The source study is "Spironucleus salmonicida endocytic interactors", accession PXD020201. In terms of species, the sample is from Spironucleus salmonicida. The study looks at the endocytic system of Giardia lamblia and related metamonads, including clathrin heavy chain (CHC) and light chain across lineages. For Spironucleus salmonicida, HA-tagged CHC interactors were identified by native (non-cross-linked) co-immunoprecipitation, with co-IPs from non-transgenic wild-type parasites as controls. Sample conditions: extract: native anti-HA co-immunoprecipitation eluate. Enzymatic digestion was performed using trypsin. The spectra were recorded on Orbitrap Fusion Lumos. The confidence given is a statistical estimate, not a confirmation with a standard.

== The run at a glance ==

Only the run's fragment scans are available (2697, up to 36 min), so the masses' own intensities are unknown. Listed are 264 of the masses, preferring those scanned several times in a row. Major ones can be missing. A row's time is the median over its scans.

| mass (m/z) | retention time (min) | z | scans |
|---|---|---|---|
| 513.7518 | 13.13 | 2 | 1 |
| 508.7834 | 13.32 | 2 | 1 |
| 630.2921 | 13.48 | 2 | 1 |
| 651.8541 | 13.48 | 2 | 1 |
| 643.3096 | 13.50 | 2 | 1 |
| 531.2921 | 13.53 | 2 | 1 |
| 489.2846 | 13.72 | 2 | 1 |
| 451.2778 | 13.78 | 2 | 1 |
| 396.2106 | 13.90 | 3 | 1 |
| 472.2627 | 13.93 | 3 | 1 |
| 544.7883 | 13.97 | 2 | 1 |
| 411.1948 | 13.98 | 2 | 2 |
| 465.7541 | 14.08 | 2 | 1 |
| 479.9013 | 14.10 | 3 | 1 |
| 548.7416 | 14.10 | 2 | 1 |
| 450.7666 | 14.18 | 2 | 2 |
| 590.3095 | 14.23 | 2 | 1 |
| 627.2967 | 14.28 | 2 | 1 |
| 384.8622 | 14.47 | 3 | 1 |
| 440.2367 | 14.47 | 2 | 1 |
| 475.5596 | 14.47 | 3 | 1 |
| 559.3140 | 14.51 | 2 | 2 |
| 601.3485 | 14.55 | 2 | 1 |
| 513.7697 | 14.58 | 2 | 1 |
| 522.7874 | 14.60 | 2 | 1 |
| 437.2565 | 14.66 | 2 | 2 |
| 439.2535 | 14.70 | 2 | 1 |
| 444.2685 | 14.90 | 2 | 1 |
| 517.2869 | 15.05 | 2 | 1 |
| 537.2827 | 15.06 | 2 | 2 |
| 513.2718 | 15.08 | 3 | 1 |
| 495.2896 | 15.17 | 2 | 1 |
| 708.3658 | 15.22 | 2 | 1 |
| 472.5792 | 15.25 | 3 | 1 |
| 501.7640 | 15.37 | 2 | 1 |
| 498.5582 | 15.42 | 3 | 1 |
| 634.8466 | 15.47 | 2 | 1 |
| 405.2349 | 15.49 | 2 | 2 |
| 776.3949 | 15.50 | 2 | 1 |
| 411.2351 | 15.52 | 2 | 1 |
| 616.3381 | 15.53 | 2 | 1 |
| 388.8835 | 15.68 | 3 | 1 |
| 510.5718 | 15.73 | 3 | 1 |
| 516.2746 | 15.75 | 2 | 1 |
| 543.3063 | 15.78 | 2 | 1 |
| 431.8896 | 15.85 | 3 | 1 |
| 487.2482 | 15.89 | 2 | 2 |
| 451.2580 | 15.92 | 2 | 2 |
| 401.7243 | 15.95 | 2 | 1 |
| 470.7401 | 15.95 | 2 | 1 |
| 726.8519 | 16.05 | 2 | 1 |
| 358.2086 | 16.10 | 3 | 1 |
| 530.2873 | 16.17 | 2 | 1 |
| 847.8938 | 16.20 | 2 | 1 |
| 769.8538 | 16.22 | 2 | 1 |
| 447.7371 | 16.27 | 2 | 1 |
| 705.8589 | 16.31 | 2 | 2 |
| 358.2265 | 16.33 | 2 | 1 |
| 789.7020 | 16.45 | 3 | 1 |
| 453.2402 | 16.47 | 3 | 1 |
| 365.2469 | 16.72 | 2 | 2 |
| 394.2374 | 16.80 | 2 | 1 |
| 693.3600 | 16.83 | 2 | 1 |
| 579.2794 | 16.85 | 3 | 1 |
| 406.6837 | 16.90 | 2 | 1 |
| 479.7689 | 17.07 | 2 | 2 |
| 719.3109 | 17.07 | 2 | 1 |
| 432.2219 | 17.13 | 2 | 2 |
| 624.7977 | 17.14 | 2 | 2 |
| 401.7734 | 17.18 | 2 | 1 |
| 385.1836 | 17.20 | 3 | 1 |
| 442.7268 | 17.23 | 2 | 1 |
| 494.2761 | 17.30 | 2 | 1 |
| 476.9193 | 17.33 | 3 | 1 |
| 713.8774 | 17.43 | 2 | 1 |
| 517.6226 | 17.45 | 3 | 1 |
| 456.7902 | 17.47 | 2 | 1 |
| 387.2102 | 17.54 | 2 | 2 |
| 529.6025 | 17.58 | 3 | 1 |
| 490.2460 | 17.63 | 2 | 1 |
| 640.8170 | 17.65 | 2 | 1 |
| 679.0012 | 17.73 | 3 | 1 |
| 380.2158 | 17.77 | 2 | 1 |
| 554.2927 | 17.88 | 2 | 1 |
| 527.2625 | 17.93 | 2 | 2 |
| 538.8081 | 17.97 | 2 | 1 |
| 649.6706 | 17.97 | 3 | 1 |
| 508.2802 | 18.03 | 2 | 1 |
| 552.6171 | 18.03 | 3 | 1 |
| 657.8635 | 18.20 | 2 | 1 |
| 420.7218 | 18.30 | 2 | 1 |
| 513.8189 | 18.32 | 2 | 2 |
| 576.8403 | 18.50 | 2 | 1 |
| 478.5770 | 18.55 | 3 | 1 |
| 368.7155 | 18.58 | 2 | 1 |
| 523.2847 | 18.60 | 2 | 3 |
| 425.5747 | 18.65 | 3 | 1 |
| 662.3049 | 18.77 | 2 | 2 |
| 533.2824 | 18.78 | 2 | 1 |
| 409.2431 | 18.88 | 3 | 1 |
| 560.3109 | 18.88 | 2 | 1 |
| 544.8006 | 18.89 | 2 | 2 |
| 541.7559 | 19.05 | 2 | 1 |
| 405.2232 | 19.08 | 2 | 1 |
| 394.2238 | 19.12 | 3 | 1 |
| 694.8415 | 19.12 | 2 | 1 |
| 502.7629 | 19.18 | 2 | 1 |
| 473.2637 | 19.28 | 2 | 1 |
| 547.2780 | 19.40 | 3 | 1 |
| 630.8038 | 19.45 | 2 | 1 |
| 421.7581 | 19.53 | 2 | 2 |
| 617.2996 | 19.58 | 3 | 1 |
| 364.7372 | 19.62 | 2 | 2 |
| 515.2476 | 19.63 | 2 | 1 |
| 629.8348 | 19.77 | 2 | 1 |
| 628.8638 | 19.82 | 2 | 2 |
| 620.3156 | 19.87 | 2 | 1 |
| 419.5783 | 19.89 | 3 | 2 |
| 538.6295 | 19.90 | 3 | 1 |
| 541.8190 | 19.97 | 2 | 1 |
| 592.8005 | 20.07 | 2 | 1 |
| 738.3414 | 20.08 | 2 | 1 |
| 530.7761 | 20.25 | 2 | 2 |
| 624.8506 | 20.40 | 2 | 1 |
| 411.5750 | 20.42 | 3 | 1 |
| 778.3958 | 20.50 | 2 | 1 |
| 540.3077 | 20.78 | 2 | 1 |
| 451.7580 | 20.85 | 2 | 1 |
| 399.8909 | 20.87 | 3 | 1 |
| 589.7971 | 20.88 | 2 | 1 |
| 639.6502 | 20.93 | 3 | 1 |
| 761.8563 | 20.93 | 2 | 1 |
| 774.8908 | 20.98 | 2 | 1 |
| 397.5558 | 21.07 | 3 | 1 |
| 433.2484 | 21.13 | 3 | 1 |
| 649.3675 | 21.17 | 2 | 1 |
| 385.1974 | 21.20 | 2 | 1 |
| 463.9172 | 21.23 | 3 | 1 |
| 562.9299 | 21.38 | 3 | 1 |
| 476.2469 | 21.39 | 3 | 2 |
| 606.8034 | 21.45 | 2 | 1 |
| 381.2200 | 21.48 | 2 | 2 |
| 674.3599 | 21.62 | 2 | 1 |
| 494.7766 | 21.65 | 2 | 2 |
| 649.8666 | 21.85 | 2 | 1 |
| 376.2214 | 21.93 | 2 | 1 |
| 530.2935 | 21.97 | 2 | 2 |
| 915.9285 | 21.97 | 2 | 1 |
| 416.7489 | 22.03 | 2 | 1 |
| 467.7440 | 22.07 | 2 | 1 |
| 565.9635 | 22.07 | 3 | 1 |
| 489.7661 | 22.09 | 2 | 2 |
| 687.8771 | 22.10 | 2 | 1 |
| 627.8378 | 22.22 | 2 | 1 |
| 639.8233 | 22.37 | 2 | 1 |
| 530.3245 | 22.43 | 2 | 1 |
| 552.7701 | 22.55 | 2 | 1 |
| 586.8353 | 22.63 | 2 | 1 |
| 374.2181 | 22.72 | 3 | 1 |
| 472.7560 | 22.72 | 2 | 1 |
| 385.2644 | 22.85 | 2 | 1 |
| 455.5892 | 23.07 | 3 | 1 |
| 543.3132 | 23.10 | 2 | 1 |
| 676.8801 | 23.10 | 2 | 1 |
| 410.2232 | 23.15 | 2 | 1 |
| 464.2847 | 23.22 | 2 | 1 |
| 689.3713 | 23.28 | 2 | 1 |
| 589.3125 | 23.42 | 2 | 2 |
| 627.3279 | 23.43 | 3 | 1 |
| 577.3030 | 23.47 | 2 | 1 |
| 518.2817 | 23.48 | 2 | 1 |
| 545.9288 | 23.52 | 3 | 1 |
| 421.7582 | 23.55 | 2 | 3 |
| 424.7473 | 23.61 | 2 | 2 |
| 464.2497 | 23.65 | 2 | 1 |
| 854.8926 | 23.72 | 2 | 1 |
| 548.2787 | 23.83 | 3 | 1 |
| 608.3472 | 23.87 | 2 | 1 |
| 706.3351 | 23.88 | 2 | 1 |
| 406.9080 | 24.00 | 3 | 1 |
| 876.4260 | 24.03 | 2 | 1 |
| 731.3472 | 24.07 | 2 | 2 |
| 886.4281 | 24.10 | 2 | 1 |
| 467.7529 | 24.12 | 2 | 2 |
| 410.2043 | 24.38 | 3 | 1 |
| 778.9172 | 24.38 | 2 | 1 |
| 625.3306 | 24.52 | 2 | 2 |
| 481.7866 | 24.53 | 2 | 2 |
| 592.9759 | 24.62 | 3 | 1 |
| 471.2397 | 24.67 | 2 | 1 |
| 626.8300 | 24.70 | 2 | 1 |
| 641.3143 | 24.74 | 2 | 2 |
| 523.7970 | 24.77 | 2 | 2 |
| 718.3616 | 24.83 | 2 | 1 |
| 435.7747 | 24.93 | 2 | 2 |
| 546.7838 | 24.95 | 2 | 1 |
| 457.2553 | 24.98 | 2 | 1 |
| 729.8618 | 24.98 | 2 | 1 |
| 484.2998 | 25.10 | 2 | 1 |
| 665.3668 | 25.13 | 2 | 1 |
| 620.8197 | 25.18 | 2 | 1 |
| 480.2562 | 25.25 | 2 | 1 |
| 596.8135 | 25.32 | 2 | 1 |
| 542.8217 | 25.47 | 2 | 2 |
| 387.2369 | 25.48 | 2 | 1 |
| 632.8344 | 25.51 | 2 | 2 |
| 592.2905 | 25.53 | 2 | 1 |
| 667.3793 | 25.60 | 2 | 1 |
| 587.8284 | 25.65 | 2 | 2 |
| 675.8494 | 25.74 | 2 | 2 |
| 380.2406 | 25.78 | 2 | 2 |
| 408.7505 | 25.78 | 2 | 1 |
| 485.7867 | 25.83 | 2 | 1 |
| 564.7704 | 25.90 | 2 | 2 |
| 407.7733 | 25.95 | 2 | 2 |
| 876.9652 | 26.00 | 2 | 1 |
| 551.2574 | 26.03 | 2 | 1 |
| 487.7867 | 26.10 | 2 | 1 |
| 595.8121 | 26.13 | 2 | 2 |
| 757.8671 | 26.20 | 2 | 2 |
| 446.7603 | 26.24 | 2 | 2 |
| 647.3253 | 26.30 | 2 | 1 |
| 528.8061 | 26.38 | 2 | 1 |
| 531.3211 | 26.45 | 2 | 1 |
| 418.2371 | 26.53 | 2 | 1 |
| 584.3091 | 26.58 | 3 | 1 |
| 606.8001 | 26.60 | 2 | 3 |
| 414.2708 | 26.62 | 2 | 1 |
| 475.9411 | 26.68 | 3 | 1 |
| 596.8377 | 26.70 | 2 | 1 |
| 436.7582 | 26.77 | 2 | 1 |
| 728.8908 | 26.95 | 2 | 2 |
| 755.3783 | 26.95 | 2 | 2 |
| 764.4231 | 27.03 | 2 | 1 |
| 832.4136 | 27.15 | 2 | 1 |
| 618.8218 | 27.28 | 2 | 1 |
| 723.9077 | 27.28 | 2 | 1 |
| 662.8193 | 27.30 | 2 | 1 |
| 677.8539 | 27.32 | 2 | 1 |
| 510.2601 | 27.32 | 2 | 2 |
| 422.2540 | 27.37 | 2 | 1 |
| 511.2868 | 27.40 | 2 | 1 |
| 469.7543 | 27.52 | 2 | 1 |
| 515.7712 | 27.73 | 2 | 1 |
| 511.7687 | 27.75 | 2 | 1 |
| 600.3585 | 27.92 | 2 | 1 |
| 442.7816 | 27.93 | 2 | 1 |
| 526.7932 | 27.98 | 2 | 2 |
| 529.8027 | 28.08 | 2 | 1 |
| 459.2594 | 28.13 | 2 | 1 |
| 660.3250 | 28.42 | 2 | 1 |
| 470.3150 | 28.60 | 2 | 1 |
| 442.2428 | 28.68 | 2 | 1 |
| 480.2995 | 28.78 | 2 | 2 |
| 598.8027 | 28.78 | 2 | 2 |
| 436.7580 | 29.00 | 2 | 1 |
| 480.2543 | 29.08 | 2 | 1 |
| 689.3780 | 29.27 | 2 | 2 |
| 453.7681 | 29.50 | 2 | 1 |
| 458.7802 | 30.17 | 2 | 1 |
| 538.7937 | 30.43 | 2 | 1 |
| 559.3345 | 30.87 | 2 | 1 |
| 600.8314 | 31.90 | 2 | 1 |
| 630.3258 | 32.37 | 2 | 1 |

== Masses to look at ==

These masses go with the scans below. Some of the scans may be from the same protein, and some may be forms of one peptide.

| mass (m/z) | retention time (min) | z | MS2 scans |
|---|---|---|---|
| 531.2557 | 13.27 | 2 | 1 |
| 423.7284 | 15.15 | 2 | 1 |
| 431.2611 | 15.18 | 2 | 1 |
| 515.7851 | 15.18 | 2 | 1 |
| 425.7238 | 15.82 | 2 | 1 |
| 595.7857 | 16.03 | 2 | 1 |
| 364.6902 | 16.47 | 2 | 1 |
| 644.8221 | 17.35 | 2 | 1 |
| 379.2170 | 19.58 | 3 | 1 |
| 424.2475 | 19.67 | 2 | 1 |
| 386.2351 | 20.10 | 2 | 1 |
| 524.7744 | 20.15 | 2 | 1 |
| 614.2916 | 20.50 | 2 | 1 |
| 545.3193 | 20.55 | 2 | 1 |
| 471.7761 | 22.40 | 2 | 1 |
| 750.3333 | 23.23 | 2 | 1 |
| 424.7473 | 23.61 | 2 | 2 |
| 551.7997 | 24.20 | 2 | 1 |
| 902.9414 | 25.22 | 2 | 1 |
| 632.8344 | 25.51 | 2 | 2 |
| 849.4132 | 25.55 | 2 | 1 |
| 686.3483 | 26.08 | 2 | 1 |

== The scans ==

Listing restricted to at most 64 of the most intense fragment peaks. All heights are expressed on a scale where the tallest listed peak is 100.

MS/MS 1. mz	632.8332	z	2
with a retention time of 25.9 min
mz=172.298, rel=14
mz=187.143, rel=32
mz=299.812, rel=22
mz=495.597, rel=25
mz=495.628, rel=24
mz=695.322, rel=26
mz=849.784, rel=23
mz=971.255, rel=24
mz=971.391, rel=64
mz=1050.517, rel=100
Assignment: TINQIDEYIR
Assignment confidence: weak, 60%
Alternatives: none
Source protein: Dynein heavy chain (SS50377_13669, V6LPW3), if the peptide is right
What each peak is: 187.143 a2+ | 695.322 y5+ | 1050.517 y8+

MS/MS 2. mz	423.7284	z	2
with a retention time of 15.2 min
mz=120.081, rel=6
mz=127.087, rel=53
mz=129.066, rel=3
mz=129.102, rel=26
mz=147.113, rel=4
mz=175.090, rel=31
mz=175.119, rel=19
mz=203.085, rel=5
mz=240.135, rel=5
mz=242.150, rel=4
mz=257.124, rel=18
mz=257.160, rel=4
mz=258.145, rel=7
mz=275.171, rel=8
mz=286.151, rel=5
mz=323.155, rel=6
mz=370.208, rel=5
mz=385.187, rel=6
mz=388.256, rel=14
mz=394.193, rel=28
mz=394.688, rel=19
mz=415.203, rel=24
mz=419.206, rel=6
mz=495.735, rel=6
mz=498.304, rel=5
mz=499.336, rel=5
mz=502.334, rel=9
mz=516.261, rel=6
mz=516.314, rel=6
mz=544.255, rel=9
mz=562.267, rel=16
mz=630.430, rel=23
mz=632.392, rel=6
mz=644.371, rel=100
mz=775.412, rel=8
Assignment: AMGAQIQK
Assignment confidence: very strong, 99%
Alternatives: none
Source protein: Peptidase M14 like family protein (SS50377_11883, V6LW84)
What each peak is: 129.102 y1-H2O+ | 147.113 y1+ | 175.090 a2+ | 203.085 b2+ | 257.124 internal GAQ | 257.160 y2-H2O+ | 258.145 y2-NH3+ | 275.171 y2+ | 370.208 internal QIQ | 388.256 y3+ | 498.304 y4-H2O+ | 516.314 y4+ | 644.371 y6+ | 775.412 y7+

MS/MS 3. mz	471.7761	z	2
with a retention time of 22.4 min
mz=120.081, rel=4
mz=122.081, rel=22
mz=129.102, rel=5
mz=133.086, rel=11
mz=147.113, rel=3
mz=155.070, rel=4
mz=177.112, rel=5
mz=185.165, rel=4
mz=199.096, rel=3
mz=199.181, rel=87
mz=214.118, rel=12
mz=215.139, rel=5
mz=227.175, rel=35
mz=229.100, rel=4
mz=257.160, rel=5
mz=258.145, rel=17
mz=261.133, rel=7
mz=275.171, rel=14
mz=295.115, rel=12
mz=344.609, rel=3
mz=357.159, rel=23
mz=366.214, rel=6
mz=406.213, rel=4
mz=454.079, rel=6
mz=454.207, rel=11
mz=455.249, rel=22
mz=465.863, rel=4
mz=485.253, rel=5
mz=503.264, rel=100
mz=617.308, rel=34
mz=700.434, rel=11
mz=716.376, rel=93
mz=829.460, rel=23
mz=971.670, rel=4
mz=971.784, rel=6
Assignment: IIVNPMQK
Assignment confidence: very strong, 99%
Alternatives: none
Source protein: Uncharacterized protein (SS50377_27814, A0A9P8RUV6)
What each peak is: 129.102 y1-H2O+ | 147.113 y1+ | 199.181 a2+ | 214.118 internal VN | 227.175 b2+ | 229.100 internal PM | 257.160 y2-H2O+ | 258.145 y2-NH3+ | 275.171 y2+ | 357.159 internal PMQ | 406.213 y3+ | 485.253 y4-H2O+ | 503.264 y4+ | 617.308 y5+ | 716.376 y6+ | 829.460 y7+

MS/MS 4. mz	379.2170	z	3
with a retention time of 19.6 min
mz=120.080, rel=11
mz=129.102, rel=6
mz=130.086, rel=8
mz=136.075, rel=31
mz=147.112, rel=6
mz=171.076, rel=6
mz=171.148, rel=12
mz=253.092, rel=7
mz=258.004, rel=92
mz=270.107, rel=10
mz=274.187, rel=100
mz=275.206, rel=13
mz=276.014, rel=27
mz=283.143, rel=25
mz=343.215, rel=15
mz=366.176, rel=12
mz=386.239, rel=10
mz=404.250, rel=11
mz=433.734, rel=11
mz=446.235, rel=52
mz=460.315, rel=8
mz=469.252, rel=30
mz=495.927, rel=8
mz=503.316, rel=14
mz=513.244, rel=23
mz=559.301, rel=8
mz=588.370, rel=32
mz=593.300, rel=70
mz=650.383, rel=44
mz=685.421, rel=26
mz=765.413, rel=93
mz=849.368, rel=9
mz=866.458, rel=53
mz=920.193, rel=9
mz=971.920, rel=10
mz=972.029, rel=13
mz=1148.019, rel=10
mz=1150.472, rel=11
Assignment: VVATDFVEKK
Assignment confidence: very strong, 99%
Alternatives: none
Source protein: Intraflagellar transport protein 88 (SS50377_13051, V6LRK5)
What each peak is: 120.080 imm. F | 129.102 y1-H2O+ | 130.086 y1-NH3+ | 147.112 y1+ | 171.148 a2+ | 275.206 y2+ | 386.239 y3-H2O+ | 404.250 y3+ | 433.734 y7++ | 469.252 y8++ | 503.316 y4+ | 650.383 y5+ | 765.413 y6+ | 866.458 y7+

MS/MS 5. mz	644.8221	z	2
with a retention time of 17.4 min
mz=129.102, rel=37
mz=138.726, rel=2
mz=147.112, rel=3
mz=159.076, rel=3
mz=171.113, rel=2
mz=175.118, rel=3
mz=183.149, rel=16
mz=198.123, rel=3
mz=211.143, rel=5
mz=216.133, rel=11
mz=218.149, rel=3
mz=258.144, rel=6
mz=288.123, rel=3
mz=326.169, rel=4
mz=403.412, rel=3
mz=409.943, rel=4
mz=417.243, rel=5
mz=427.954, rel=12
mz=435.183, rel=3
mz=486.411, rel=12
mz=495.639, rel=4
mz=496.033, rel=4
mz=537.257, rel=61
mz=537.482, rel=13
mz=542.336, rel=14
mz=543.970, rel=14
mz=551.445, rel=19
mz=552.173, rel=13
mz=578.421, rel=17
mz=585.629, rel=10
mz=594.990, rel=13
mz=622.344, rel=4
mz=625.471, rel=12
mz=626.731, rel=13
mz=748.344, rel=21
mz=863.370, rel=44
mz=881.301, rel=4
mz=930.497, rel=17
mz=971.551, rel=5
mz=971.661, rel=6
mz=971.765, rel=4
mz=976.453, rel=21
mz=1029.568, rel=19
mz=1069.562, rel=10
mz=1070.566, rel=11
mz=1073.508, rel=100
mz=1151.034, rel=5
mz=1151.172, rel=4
Assignment: SKPLDTDDIER
Assignment confidence: very strong, 99%
Alternatives: none
Source protein: Kinase, ULK (SS50377_13696, V6LZN6)
What each peak is: 175.118 y1+ | 183.149 internal PL-CO | 198.123 b2-H2O+ | 211.143 internal PL | 216.133 b2+ | 326.169 internal PLD | 417.243 y3+ | 537.257 y9++ | 748.344 y6+ | 863.370 y7+ | 976.453 y8+ | 1073.508 y9+
Likely interfering peptide: TGVVGQRLEEAK, charge 2, m/z 643.86; its peaks: 147.112 y1+ | 159.076 b2+ | 218.149 y2+ | 258.144 b3+ | 930.497 y8+ | 1029.568 y9+ | 1069.562 b10+

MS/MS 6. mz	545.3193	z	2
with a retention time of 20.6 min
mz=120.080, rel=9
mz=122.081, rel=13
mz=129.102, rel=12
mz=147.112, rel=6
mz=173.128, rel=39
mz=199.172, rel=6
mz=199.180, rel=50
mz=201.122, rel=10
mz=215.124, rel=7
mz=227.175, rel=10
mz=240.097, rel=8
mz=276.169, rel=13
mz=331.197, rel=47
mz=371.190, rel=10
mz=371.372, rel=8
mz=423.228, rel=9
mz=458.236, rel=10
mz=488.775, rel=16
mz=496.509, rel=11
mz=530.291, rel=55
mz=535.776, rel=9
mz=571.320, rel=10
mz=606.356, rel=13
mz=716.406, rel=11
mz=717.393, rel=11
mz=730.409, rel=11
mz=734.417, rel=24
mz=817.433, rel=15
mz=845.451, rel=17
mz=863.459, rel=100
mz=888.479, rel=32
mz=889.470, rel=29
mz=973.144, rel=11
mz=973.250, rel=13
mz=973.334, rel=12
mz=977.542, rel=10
Assignment: LLEQFKPSK
Assignment confidence: very strong, 99%
Alternatives: none
Source protein: 40S ribosomal protein S6 (SS50377_15858, V6LIB3)
What each peak is: 120.080 imm. F | 129.102 y1-H2O+ | 147.112 y1+ | 199.180 a2+ | 227.175 b2+ | 276.169 internal FK | 331.197 y3+ | 371.190 internal LEQ | 423.228 y7-H2O++ | 488.775 y8++ | 606.356 y5+ | 716.406 y6-H2O+ | 717.393 y6-NH3+ | 734.417 y6+ | 845.451 y7-H2O+ | 863.459 y7+

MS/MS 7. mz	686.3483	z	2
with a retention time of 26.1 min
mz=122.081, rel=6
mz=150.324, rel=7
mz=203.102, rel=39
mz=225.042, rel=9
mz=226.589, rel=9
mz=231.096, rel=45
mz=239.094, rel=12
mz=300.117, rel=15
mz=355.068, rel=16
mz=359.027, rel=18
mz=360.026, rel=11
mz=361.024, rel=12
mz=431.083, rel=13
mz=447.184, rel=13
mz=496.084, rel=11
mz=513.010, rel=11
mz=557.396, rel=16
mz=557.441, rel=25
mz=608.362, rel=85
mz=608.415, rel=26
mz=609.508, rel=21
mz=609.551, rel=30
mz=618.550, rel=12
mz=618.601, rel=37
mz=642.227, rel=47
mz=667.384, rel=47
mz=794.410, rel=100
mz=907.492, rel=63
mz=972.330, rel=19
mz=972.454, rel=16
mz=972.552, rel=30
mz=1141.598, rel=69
Assignment: TESFITQNIYR
Assignment confidence: strong, 90%
Alternatives: none
Source protein: Kinase, ULK (SS50377_13696, V6LZN6)
What each peak is: 203.102 a2+ | 231.096 b2+ | 300.117 b3-H2O+ | 447.184 b4-H2O+ | 794.410 y6+ | 907.492 y7+ | 1141.598 y9+

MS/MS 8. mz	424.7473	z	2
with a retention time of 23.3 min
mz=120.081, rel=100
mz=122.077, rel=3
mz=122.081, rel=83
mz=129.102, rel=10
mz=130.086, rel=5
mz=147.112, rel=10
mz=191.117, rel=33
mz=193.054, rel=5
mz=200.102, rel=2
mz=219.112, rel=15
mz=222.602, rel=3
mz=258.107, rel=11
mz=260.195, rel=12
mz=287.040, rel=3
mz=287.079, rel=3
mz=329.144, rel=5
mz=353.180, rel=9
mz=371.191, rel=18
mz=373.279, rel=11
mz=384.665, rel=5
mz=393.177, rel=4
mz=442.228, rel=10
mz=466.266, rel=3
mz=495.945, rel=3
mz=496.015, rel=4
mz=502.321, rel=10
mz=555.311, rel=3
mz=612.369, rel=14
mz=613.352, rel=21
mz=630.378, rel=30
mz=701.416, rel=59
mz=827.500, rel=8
Assignment: FAQELLK
Assignment confidence: very strong, 99%
Alternatives: none
Source protein: Uncharacterized protein (SS50377_27814, A0A9P8RUV6)
What each peak is: 120.081 imm. F | 129.102 y1-H2O+ | 130.086 y1-NH3+ | 147.112 y1+ | 191.117 a2+ | 200.102 internal AQ | 219.112 b2+ | 258.107 internal QE | 260.195 y2+ | 329.144 internal AQE | 353.180 internal QEL-H2O | 371.191 internal QEL | 373.279 y3+ | 442.228 internal AQEL | 502.321 y4+ | 612.369 y5-H2O+ | 613.352 y5-NH3+ | 630.378 y5+ | 701.416 y6+

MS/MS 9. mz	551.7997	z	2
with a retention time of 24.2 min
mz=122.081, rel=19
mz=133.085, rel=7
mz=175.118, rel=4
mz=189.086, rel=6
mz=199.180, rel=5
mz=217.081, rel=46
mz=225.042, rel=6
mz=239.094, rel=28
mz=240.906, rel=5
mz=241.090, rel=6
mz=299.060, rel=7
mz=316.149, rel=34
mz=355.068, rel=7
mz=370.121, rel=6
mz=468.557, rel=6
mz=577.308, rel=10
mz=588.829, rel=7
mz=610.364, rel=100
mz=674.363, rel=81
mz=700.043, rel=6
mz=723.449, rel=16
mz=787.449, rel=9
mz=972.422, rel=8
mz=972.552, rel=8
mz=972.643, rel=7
Assignment: SEVLPAALM(+15.99)R
Assignment confidence: very strong, 99%
Alternatives: none
Source protein: Uncharacterized protein (SS50377_27814, A0A9P8RUV6)
What each peak is: 175.118 y1+ | 189.086 a2+ | 217.081 b2+ | 316.149 b3+ | 577.308 y5+ | 610.364 y6-CH4SO+ | 674.363 y6+ | 723.449 y7-CH4SO+ | 787.449 y7+

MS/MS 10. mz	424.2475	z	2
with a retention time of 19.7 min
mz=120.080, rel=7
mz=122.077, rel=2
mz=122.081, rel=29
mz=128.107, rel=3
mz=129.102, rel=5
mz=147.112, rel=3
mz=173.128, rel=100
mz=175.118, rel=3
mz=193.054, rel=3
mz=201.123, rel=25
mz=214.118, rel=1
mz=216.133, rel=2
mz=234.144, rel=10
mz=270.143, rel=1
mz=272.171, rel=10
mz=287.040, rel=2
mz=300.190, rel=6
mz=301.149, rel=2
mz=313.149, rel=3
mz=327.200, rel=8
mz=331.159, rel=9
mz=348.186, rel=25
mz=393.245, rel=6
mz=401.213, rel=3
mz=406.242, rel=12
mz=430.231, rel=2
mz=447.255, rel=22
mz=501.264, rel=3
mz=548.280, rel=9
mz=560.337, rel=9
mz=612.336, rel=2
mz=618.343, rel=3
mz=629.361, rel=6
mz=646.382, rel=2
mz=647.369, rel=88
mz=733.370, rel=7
Assignment: SISLVNSK
Assignment confidence: very strong, 99%
Alternatives: none
Source protein: Intraflagellar transport protein 88 (SS50377_13051, V6LRK5)
What each peak is: 129.102 y1-H2O+ | 147.112 y1+ | 173.128 a2+ | 201.123 b2+ | 214.118 internal VN | 216.133 y2-H2O+ | 234.144 y2+ | 270.143 b3-H2O+ | 300.190 internal SLV | 301.149 internal VNS | 327.200 internal LVN | 331.159 y3-NH3+ | 348.186 y3+ | 430.231 y4-NH3+ | 447.255 y4+ | 560.337 y5+ | 629.361 y6-H2O+ | 647.369 y6+

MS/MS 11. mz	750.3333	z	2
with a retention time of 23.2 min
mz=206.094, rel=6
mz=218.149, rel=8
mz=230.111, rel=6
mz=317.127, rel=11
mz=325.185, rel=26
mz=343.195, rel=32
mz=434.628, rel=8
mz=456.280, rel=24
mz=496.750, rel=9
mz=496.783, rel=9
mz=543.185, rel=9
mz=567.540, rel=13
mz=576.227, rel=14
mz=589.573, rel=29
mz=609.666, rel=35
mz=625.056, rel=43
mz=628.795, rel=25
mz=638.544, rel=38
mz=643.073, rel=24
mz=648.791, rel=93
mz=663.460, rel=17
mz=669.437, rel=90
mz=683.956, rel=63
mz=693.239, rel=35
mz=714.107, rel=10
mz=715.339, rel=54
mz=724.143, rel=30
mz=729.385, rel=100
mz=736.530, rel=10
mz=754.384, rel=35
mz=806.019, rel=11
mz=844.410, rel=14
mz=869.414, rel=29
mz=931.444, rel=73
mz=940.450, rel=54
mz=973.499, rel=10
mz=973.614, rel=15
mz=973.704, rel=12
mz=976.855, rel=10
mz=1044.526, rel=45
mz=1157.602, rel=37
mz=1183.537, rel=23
Assignment: MGQNEADFGGFQAK
Assignment confidence: strong, 90%
Alternatives: none
Source protein: Uncharacterized protein (SS50377_16788, V6LGJ7)
What each peak is: 218.149 y2+ | 317.127 b3+ | 543.185 b5-NH3+ | 754.384 y7+ | 869.414 y8+ | 940.450 y9+ | 1183.537 y11+

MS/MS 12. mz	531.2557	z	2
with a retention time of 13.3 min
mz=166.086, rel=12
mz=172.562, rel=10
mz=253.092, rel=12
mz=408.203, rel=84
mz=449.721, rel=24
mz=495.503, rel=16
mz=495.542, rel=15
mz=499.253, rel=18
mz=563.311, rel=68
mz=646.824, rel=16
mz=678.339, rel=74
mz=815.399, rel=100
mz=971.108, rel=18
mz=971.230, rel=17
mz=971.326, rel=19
Assignment: VM(+15.99)HDISSTR
Assignment confidence: strong, 90%
Alternatives: none
Source protein: Kinase, ULK (SS50377_13696, V6LZN6)
What each peak is: 253.092 internal HD | 408.203 y7++ | 499.253 prec-CH4SO++ | 563.311 y5+ | 678.339 y6+ | 815.399 y7+

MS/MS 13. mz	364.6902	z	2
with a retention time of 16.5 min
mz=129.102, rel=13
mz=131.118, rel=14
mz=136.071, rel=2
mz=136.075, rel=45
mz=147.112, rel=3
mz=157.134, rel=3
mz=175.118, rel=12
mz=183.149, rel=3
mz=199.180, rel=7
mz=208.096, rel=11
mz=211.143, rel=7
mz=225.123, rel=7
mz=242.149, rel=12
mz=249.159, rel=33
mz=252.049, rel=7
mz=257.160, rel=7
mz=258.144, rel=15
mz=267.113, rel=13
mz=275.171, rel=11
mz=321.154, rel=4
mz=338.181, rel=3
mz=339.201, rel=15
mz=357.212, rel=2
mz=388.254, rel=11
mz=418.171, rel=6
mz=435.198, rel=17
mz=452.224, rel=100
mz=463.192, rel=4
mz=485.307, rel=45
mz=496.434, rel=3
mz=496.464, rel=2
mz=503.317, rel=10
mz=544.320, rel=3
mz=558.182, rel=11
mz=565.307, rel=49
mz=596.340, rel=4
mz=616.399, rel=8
Assignment: no confident match

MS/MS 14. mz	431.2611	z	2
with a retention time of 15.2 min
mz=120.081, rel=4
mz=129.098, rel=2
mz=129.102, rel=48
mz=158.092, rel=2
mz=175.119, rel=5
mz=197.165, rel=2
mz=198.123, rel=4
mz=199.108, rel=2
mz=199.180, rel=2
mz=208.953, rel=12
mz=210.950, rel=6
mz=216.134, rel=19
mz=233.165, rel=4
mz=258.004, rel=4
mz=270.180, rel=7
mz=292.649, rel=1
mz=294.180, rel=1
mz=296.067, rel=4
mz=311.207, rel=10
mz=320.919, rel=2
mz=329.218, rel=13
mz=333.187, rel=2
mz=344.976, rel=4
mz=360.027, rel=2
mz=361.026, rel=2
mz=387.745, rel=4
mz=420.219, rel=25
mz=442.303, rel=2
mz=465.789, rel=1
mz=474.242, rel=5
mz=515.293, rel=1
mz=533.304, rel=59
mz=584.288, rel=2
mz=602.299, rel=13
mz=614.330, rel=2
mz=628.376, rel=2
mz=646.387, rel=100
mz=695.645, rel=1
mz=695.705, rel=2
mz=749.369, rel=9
Assignment: SKLLSASR
Assignment confidence: very strong, 99%
Alternatives: none
Source protein: Intraflagellar transport protein 88 (SS50377_13051, V6LRK5)
What each peak is: 158.092 y1-NH3+ | 175.119 y1+ | 198.123 b2-H2O+ | 199.108 b2-NH3+ | 216.134 b2+ | 311.207 b3-H2O+ | 329.218 b3+ | 333.187 y3+ | 387.745 y7++ | 420.219 y4+ | 442.303 b4+ | 515.293 y5-H2O+ | 533.304 y5+ | 628.376 y6-H2O+ | 646.387 y6+

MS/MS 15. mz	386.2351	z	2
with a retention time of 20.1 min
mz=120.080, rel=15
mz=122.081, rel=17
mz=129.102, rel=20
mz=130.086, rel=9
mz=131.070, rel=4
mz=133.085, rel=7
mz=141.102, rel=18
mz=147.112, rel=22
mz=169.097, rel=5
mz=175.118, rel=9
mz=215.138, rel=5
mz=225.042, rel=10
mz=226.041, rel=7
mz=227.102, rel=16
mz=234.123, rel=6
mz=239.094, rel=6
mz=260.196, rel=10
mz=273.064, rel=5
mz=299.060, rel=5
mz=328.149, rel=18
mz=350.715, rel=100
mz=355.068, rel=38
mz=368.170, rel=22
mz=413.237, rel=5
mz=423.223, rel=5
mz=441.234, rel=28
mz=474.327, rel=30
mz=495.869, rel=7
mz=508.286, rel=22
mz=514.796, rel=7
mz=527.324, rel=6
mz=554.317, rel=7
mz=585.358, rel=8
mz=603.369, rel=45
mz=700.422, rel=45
Assignment: APETLLK
Assignment confidence: very strong, 99%
Alternatives: none
Source protein: Kinase, ULK (SS50377_13696, V6LZN6)
What each peak is: 129.102 y1-H2O+ | 130.086 y1-NH3+ | 141.102 a2+ | 147.112 y1+ | 169.097 b2+ | 215.138 internal TL | 227.102 internal PE | 260.196 y2+ | 328.149 internal PET | 350.715 y6++ | 441.234 internal PETL | 474.327 y4+ | 554.317 internal PETLL | 585.358 y5-H2O+ | 603.369 y5+ | 700.422 y6+

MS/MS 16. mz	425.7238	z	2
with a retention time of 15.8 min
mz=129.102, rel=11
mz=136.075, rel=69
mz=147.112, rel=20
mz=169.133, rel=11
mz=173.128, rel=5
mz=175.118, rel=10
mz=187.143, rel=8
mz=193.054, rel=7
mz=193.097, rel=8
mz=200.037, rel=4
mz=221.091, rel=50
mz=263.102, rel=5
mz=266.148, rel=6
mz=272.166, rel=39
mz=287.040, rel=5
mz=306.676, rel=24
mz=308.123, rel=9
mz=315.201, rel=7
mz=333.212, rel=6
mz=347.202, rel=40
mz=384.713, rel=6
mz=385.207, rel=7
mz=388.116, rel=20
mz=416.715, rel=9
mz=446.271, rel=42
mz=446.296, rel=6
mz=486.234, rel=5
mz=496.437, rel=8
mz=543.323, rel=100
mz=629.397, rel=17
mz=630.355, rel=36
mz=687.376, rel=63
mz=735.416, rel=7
Assignment: YGSPVTAR
Assignment confidence: very strong, 99%
Alternatives: none
Source protein: DNA helicase (SS50377_15072, V6LKF8)
What each peak is: 136.075 imm. Y | 175.118 y1+ | 193.097 a2+ | 221.091 b2+ | 272.166 y5++ | 306.676 y6-H2O++ | 308.123 b3+ | 347.202 y3+ | 385.207 internal SPVT | 416.715 prec-H2O++ | 446.271 y4+ | 486.234 b5-H2O+ | 543.323 y5+ | 630.355 y6+ | 687.376 y7+

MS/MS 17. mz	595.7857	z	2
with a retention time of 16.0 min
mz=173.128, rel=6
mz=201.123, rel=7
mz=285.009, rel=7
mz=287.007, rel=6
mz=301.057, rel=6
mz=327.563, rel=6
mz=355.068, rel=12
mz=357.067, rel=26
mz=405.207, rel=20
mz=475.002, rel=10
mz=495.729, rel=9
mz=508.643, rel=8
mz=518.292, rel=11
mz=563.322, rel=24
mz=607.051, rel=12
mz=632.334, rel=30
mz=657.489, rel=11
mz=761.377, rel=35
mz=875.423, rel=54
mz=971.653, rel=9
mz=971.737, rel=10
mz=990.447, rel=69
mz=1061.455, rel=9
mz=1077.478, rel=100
Assignment: ISDNENITER
Assignment confidence: very strong, 99%
Alternatives: none
Source protein: DNA helicase (SS50377_15072, V6LKF8)
What each peak is: 173.128 a2+ | 201.123 b2+ | 405.207 y3+ | 495.729 y8++ | 518.292 y4+ | 632.334 y5+ | 761.377 y6+ | 875.423 y7+ | 990.447 y8+ | 1077.478 y9+

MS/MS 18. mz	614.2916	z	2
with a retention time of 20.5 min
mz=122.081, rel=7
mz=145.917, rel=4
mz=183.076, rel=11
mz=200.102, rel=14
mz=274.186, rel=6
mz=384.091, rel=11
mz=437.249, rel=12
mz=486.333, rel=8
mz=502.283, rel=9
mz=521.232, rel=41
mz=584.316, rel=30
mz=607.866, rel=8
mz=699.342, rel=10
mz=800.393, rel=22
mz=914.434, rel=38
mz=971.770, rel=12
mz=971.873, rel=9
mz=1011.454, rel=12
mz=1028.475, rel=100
Assignment: AQNNTDFYVR
Assignment confidence: very strong, 99%
Alternatives: none
Source protein: Uncharacterized protein (SS50377_27814, A0A9P8RUV6)
What each peak is: 183.076 b2-NH3+ | 200.102 b2+ | 274.186 y2+ | 437.249 y3+ | 584.316 y4+ | 699.342 y5+ | 800.393 y6+ | 914.434 y7+ | 1011.454 y8-NH3+ | 1028.475 y8+

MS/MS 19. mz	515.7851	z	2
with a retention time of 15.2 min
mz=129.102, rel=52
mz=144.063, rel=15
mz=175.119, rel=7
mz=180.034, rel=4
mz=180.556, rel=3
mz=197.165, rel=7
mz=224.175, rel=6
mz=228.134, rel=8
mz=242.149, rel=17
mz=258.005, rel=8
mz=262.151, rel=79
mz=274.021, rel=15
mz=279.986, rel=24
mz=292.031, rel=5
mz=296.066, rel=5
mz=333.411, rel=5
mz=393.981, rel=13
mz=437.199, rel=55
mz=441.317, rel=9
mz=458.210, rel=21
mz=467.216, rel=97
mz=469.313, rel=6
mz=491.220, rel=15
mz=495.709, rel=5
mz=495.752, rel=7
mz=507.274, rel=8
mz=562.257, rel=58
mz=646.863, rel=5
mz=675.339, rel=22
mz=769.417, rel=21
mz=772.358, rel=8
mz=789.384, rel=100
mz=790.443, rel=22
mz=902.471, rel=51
Assignment: KLNIANDSR
Assignment confidence: very strong, 99%
Alternatives: none
Source protein: Kinase, ULK (SS50377_13696, V6LZN6)
What each peak is: 175.119 y1+ | 224.175 b2-H2O+ | 228.134 internal LN | 262.151 y2+ | 441.317 a4+ | 469.313 b4+ | 491.220 y4+ | 507.274 prec-NH3++ | 562.257 y5+ | 675.339 y6+ | 769.417 b7+ | 772.358 y7-NH3+ | 789.384 y7+ | 902.471 y8+

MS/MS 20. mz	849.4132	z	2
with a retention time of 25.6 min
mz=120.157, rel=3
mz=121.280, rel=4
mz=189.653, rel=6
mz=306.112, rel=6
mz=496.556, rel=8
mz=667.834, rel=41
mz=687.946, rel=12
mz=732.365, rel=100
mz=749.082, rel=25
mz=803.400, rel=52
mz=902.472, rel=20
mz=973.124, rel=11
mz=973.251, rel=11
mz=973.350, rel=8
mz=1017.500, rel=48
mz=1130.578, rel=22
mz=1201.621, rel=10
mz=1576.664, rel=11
Assignment: VYSM(+15.99)ALDVAPPEYAR
Assignment confidence: strong, 90%
Alternatives: none
Source protein: Intraflagellar transport protein 88 (SS50377_13051, V6LRK5)
What each peak is: 306.112 internal SM(+15.99)A | 732.365 y6+ | 803.400 y7+ | 902.472 y8+ | 1017.500 y9+ | 1130.578 y10+ | 1201.621 y11+

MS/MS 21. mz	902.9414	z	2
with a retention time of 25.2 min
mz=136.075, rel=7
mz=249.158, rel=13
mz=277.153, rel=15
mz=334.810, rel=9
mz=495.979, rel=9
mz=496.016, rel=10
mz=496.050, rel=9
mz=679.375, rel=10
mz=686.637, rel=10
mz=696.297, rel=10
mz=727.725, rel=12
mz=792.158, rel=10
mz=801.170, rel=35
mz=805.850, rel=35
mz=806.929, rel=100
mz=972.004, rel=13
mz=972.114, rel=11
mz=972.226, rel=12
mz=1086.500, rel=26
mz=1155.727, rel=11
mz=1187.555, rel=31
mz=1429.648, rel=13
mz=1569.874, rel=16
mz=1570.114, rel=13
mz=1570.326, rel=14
Assignment: YLVNQTDEYYQQLK
Assignment confidence: strong, 90%
Alternatives: none
Source protein: Kinase, ULK (SS50377_13696, V6LZN6)
What each peak is: 136.075 imm. Y | 249.158 a2+ | 277.153 b2+ | 679.375 y5+ | 1086.500 y8+ | 1187.555 y9+ | 1429.648 y11+

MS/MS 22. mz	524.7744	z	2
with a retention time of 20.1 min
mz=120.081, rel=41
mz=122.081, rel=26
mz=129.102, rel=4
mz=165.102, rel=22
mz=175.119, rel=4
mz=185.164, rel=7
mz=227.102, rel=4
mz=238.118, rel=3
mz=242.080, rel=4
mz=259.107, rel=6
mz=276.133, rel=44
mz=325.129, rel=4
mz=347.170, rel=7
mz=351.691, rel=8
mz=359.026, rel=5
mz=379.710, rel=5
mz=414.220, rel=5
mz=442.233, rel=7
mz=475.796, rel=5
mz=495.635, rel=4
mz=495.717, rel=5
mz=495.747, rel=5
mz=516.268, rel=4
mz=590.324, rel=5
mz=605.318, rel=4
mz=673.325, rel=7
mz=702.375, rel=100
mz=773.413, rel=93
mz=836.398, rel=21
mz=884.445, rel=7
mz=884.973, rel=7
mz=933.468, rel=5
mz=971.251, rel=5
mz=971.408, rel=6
Assignment: FQAPETISR
Assignment confidence: very strong, 98%
Alternatives: none
Source protein: Uncharacterized protein (SS50377_27814, A0A9P8RUV6)
What each peak is: 120.081 imm. F | 175.119 y1+ | 227.102 internal PE | 259.107 b2-NH3+ | 276.133 b2+ | 347.170 b3+ | 351.691 y6++ | 442.233 y8-H2O++ | 605.318 y5+ | 702.375 y6+ | 773.413 y7+ | 884.445 y8-NH3+

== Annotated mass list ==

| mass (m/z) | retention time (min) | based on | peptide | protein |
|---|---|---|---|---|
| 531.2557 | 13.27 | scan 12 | VM(+15.99)HDISSTR | Kinase, ULK (V6LZN6) |
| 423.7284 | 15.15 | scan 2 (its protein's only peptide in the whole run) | AMGAQIQK | Peptidase M14 like family protein (V6LW84) (rests on one peptide) |
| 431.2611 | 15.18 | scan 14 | SKLLSASR | Intraflagellar transport protein 88 (V6LRK5) |
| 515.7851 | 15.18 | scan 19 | KLNIANDSR | Kinase, ULK (V6LZN6) |
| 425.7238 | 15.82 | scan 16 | YGSPVTAR | DNA helicase (V6LKF8) |
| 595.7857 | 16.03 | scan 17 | ISDNENITER | DNA helicase (V6LKF8) |
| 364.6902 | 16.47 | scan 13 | not assigned | - |
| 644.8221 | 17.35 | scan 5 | SKPLDTDDIER | Kinase, ULK (V6LZN6) |
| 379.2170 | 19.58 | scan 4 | VVATDFVEKK | Intraflagellar transport protein 88 (V6LRK5) |
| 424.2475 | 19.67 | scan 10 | SISLVNSK | Intraflagellar transport protein 88 (V6LRK5) |
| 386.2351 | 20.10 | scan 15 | APETLLK | Kinase, ULK (V6LZN6) |
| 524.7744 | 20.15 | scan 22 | FQAPETISR | Uncharacterized protein (A0A9P8RUV6) |
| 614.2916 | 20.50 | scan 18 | AQNNTDFYVR | Uncharacterized protein (A0A9P8RUV6) |
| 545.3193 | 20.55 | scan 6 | LLEQFKPSK | 40S ribosomal protein S6 (V6LIB3) |
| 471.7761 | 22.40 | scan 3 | IIVNPMQK | Uncharacterized protein (A0A9P8RUV6) |
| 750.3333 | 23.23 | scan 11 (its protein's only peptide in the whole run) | MGQNEADFGGFQAK | Uncharacterized protein (V6LGJ7) (rests on one peptide) |
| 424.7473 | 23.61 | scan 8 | FAQELLK | Uncharacterized protein (A0A9P8RUV6) |
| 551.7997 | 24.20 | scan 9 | SEVLPAALM(+15.99)R | Uncharacterized protein (A0A9P8RUV6) |
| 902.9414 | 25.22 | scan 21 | YLVNQTDEYYQQLK | Kinase, ULK (V6LZN6) |
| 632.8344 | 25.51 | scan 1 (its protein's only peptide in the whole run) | TINQIDEYIR (uncertain) | Dynein heavy chain (V6LPW3), if the peptide is right (rests on one peptide) |
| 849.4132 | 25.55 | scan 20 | VYSM(+15.99)ALDVAPPEYAR | Intraflagellar transport protein 88 (V6LRK5) |
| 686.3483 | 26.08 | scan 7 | TESFITQNIYR | Kinase, ULK (V6LZN6) |

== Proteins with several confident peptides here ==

- Scans 3, 8, 9, 18 and 22: 5 peptides of Uncharacterized protein (SS50377_27814, A0A9P8RUV6). These scans cover residues 70-77, 976-991, 1011-1020 and 1105-1114 of its 1124 residues.
- Scans 4, 10, 14 and 20: 4 peptides of Intraflagellar transport protein 88 (SS50377_13051, V6LRK5). These scans cover residues 175-189, 222-229, 325-332 and 466-475 of its 818 residues.
- Scans 5, 7, 12, 15, 19 and 21: 6 peptides of Kinase, ULK (SS50377_13696, V6LZN6). These scans cover residues 153-163, 174-180, 382-395, 504-512, 747-755 and 790-800 of its 1393 residues.
- Scans 16 and 17: 2 peptides of DNA helicase (SS50377_15072, V6LKF8). These scans cover residues 77-86 and 696-703 of its 842 residues.